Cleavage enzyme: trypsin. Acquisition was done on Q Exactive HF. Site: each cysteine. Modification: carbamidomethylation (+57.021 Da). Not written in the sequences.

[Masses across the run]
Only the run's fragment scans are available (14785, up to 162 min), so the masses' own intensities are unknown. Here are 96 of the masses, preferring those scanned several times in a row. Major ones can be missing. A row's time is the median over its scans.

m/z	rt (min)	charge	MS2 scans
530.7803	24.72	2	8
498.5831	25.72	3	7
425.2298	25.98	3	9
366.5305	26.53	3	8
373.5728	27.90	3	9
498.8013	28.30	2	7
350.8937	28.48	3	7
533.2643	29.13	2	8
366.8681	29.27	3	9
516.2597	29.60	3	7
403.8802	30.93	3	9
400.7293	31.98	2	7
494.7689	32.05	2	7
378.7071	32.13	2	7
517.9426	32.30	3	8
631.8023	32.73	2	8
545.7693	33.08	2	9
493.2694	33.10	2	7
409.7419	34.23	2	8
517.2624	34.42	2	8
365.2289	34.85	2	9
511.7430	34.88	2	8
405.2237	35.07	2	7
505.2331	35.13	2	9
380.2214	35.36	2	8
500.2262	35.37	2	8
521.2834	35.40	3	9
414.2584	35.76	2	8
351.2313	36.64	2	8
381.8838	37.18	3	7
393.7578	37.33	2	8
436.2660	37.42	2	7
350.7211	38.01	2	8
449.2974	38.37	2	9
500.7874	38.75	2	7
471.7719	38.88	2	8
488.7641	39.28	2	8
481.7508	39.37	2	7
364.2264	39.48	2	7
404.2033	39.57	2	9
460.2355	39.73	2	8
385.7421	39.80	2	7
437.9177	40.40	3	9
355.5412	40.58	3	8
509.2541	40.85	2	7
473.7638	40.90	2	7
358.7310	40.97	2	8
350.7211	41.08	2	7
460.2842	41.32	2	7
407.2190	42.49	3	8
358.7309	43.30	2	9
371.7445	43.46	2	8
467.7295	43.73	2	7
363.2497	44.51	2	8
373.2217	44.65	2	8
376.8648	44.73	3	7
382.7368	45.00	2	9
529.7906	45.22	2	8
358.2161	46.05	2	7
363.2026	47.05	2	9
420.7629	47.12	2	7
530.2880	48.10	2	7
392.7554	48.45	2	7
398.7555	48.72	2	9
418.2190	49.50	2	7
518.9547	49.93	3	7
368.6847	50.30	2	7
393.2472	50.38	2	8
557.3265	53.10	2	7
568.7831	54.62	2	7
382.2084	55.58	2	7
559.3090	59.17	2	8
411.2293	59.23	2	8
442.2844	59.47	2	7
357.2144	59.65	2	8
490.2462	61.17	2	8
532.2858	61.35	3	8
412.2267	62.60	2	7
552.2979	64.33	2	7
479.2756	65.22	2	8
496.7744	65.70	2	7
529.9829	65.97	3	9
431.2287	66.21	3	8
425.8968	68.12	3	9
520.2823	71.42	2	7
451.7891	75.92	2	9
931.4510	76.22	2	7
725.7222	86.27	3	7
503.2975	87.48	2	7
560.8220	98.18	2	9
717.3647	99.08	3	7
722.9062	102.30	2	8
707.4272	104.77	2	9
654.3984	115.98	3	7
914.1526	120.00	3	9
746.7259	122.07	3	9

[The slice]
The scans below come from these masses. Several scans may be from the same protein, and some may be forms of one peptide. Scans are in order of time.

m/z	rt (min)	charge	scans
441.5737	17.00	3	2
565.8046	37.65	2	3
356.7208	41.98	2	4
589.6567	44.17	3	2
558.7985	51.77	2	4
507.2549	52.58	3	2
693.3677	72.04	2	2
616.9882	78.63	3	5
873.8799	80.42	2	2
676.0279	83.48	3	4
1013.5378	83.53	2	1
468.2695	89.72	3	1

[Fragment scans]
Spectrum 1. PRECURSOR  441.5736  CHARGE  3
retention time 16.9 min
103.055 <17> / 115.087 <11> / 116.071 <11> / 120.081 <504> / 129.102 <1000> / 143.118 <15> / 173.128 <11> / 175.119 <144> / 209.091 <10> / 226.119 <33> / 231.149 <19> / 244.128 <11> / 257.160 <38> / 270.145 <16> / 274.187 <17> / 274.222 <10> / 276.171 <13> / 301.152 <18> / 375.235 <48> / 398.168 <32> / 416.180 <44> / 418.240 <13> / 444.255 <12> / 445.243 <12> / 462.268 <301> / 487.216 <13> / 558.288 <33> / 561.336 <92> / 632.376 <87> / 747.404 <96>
Leading candidate: FKGDKDAVSTVR, very high
Fragment ions: 175.119: y1, 274.187: y2, 375.235: y3, 462.268: y4, 561.336: y5, 632.376: y6, 747.404: y7, 276.171: b2, 257.160: y2-NH3, 444.255: y4-H2O, 445.243: y4-NH3, 244.128: int. DK, 301.152: int. KGD, 416.180: int. GDKD, 120.081: immonium F

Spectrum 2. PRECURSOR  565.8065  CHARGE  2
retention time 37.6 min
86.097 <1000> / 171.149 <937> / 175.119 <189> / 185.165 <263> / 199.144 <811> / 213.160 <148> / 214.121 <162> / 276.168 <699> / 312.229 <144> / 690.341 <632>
Leading candidate: LVVEESVAER, high
Fragment ions: 175.119: y1, 690.341: y6, 213.160: b2, 312.229: b3, 185.165: a2, 171.149: int. VV-CO, 199.144: int. VV, 86.097: immonium L/I

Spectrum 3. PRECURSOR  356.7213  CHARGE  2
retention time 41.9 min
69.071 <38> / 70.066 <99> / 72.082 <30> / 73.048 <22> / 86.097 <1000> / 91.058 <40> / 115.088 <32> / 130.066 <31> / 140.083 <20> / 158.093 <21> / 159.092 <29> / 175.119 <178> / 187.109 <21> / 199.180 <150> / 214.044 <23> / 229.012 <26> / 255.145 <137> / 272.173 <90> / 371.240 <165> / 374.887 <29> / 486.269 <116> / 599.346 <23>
Leading candidate: no reliable match

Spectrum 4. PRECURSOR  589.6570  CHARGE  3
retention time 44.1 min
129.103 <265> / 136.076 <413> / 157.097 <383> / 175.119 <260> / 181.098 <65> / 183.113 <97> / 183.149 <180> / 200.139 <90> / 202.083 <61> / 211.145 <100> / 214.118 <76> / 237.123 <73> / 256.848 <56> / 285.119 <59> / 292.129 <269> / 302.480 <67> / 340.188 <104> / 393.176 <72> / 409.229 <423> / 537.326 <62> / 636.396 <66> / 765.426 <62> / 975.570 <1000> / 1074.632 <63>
Leading candidate: VGGSTYQVPIEVKPHR, very high
Fragment ions: 175.119: y1, 409.229: y3, 537.326: y4, 636.396: y5, 765.426: y6, 975.570: y8, 1074.632: y9, 157.097: b2, 214.118: b3, 129.103: a2, 183.149: int. PI-CO, 202.083: int. GGS, 211.145: int. PI, 292.129: int. YQ, 340.188: int. PIE, 393.176: int. TYQ, 136.076: immonium Y

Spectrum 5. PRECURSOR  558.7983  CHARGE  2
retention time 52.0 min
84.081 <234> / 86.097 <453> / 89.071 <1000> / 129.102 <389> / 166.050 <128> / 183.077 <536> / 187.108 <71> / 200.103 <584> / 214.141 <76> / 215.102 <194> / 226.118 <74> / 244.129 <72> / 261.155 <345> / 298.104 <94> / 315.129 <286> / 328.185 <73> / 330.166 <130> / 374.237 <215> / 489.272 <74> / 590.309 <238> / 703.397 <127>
Leading candidate: AQDVLTDLNK, very high
Fragment ions: 261.155: y2, 374.237: y3, 590.309: y5, 703.397: y6, 200.103: b2, 315.129: b3, 129.102: y1-H2O, 244.129: y2-NH3, 183.077: b2-NH3, 298.104: b3-NH3, 187.108: int. DV-CO, 215.102: int. DV, 328.185: int. DVL, 330.166: int. LTD, 84.081: immonium K-NH3, 86.097: immonium L/I

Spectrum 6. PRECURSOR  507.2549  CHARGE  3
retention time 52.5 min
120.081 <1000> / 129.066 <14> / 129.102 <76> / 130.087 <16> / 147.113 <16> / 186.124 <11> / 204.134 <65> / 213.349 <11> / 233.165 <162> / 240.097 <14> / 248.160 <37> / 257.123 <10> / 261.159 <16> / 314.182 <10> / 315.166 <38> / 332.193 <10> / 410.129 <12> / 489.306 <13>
Leading candidate: SAVGEAEDTITELGK, low
Fragment ions: 147.113: y1, 204.134: y2, 315.166: b4, 129.102: y1-H2O, 130.087: y1-NH3, 186.124: y2-H2O

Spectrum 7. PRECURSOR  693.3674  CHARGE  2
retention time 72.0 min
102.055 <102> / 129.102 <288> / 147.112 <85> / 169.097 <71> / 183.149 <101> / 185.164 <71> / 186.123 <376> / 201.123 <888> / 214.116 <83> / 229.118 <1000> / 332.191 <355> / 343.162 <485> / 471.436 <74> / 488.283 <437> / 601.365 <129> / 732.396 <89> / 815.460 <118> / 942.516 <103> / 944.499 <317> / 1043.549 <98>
Leading candidate: VENVEDVLGVGQK, very high
Fragment ions: 147.112: y1, 332.191: y3, 488.283: y5, 601.365: y6, 815.460: y8, 944.499: y9, 229.118: b2, 343.162: b3, 129.102: y1-H2O, 201.123: a2, 186.123: int. NV-CO, 214.116: int. NV, 102.055: immonium E

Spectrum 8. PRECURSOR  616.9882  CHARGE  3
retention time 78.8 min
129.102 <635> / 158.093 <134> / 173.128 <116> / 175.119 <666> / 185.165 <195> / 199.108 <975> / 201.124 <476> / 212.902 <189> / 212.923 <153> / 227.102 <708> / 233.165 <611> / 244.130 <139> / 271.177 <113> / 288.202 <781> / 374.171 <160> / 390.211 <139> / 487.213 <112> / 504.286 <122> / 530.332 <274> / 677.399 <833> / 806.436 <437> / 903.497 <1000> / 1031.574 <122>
Leading candidate: FIKDQDAGAPEFLELR, high / FIADQDKGAPEFLELR, very low
More than one peptide fits the precursor and some of the fragments.
Fragment ions, taking the likeliest candidate: 175.119: y1, 288.202: y2, 530.332: y4, 677.399: y5, 806.436: y6, 903.497: y7, 504.286: b4, 158.093: y1-NH3, 271.177: y2-NH3, 244.130: b4-NH3²⁺, 233.165: a2, 199.108: int. PE-CO, 227.102: int. PE, 374.171: int. PEF, 487.213: int. KDQD

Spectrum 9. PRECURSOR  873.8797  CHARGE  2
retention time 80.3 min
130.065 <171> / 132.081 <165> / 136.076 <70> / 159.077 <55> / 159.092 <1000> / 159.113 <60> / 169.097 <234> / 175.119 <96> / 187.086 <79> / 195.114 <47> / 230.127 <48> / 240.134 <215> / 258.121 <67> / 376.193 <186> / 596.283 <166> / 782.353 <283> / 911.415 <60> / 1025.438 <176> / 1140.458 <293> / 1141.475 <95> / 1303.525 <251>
Leading candidate: VSAWYDNEWGYSNR, high
Fragment ions: 175.119: y1, 376.193: y3, 596.283: y5, 782.353: y6, 911.415: y7, 1025.438: y8, 1140.458: y9, 1303.525: y10, 169.097: b2-H2O, 240.134: b3-H2O, 159.113: a2, 159.077: int. SA, 230.127: int. AW-CO, 258.121: int. AW, 136.076: immonium Y, 159.092: immonium W

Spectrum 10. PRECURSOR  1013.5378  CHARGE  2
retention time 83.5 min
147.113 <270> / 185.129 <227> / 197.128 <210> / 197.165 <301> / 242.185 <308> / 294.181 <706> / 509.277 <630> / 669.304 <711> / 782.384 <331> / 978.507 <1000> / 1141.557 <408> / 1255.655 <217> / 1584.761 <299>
Leading candidate: KLTVNSEIYPVLCGSAFK, very high
Fragment ions: 147.113: y1, 294.181: y2, 509.277: y5, 669.304: y6, 782.384: y7, 978.507: y9, 1141.557: y10, 1584.761: y14, 242.185: b2, 197.128: int. PV

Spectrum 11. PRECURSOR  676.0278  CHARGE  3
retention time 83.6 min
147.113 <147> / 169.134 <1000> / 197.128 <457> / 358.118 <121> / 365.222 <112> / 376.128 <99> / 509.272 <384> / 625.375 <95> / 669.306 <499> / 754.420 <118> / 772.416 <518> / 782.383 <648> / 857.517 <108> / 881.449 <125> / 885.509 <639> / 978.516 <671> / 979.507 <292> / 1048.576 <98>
Same neutral mass as scan 10, at another charge and at about the same time. Recurring here: that scan's y1, y5, y6, y7 and y9.
Leading candidate: KLTVNSEIYPVLCGSAFK, very high
Fragment ions: 147.113: y1, 365.222: y3, 509.272: y5, 669.306: y6, 782.383: y7, 881.449: y8, 978.516: y9, 772.416: b7, 885.509: b8, 1048.576: b9, 625.375: b6-H2O, 754.420: b7-H2O, 857.517: a8, 169.134: int. PV-CO, 197.128: int. PV, 376.128: int. CGSA

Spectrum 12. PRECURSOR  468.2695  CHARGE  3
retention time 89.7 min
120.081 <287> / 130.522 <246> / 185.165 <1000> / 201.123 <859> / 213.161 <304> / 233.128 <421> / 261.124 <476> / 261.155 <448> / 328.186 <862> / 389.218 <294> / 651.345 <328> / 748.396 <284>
Leading candidate: VIDLLTPYVQGGK, very high
Fragment ions: 261.155: y3, 651.345: y6, 748.396: y7, 213.161: b2, 328.186: b3, 185.165: a2, 233.128: int. PY-CO, 261.124: int. PY

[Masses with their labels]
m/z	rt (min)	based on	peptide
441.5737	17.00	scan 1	FKGDKDAVSTVR
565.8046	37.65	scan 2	LVVEESVAER
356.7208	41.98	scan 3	unknown
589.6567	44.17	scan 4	VGGSTYQVPIEVKPHR
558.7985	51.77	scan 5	AQDVLTDLNK
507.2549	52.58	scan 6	SAVGEAEDTITELGK (uncertain)
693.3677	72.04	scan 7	VENVEDVLGVGQK
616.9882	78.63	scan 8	FIKDQDAGAPEFLELR
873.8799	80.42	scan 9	VSAWYDNEWGYSNR
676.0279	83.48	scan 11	KLTVNSEIYPVLCGSAFK
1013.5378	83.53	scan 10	KLTVNSEIYPVLCGSAFK
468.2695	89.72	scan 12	VIDLLTPYVQGGK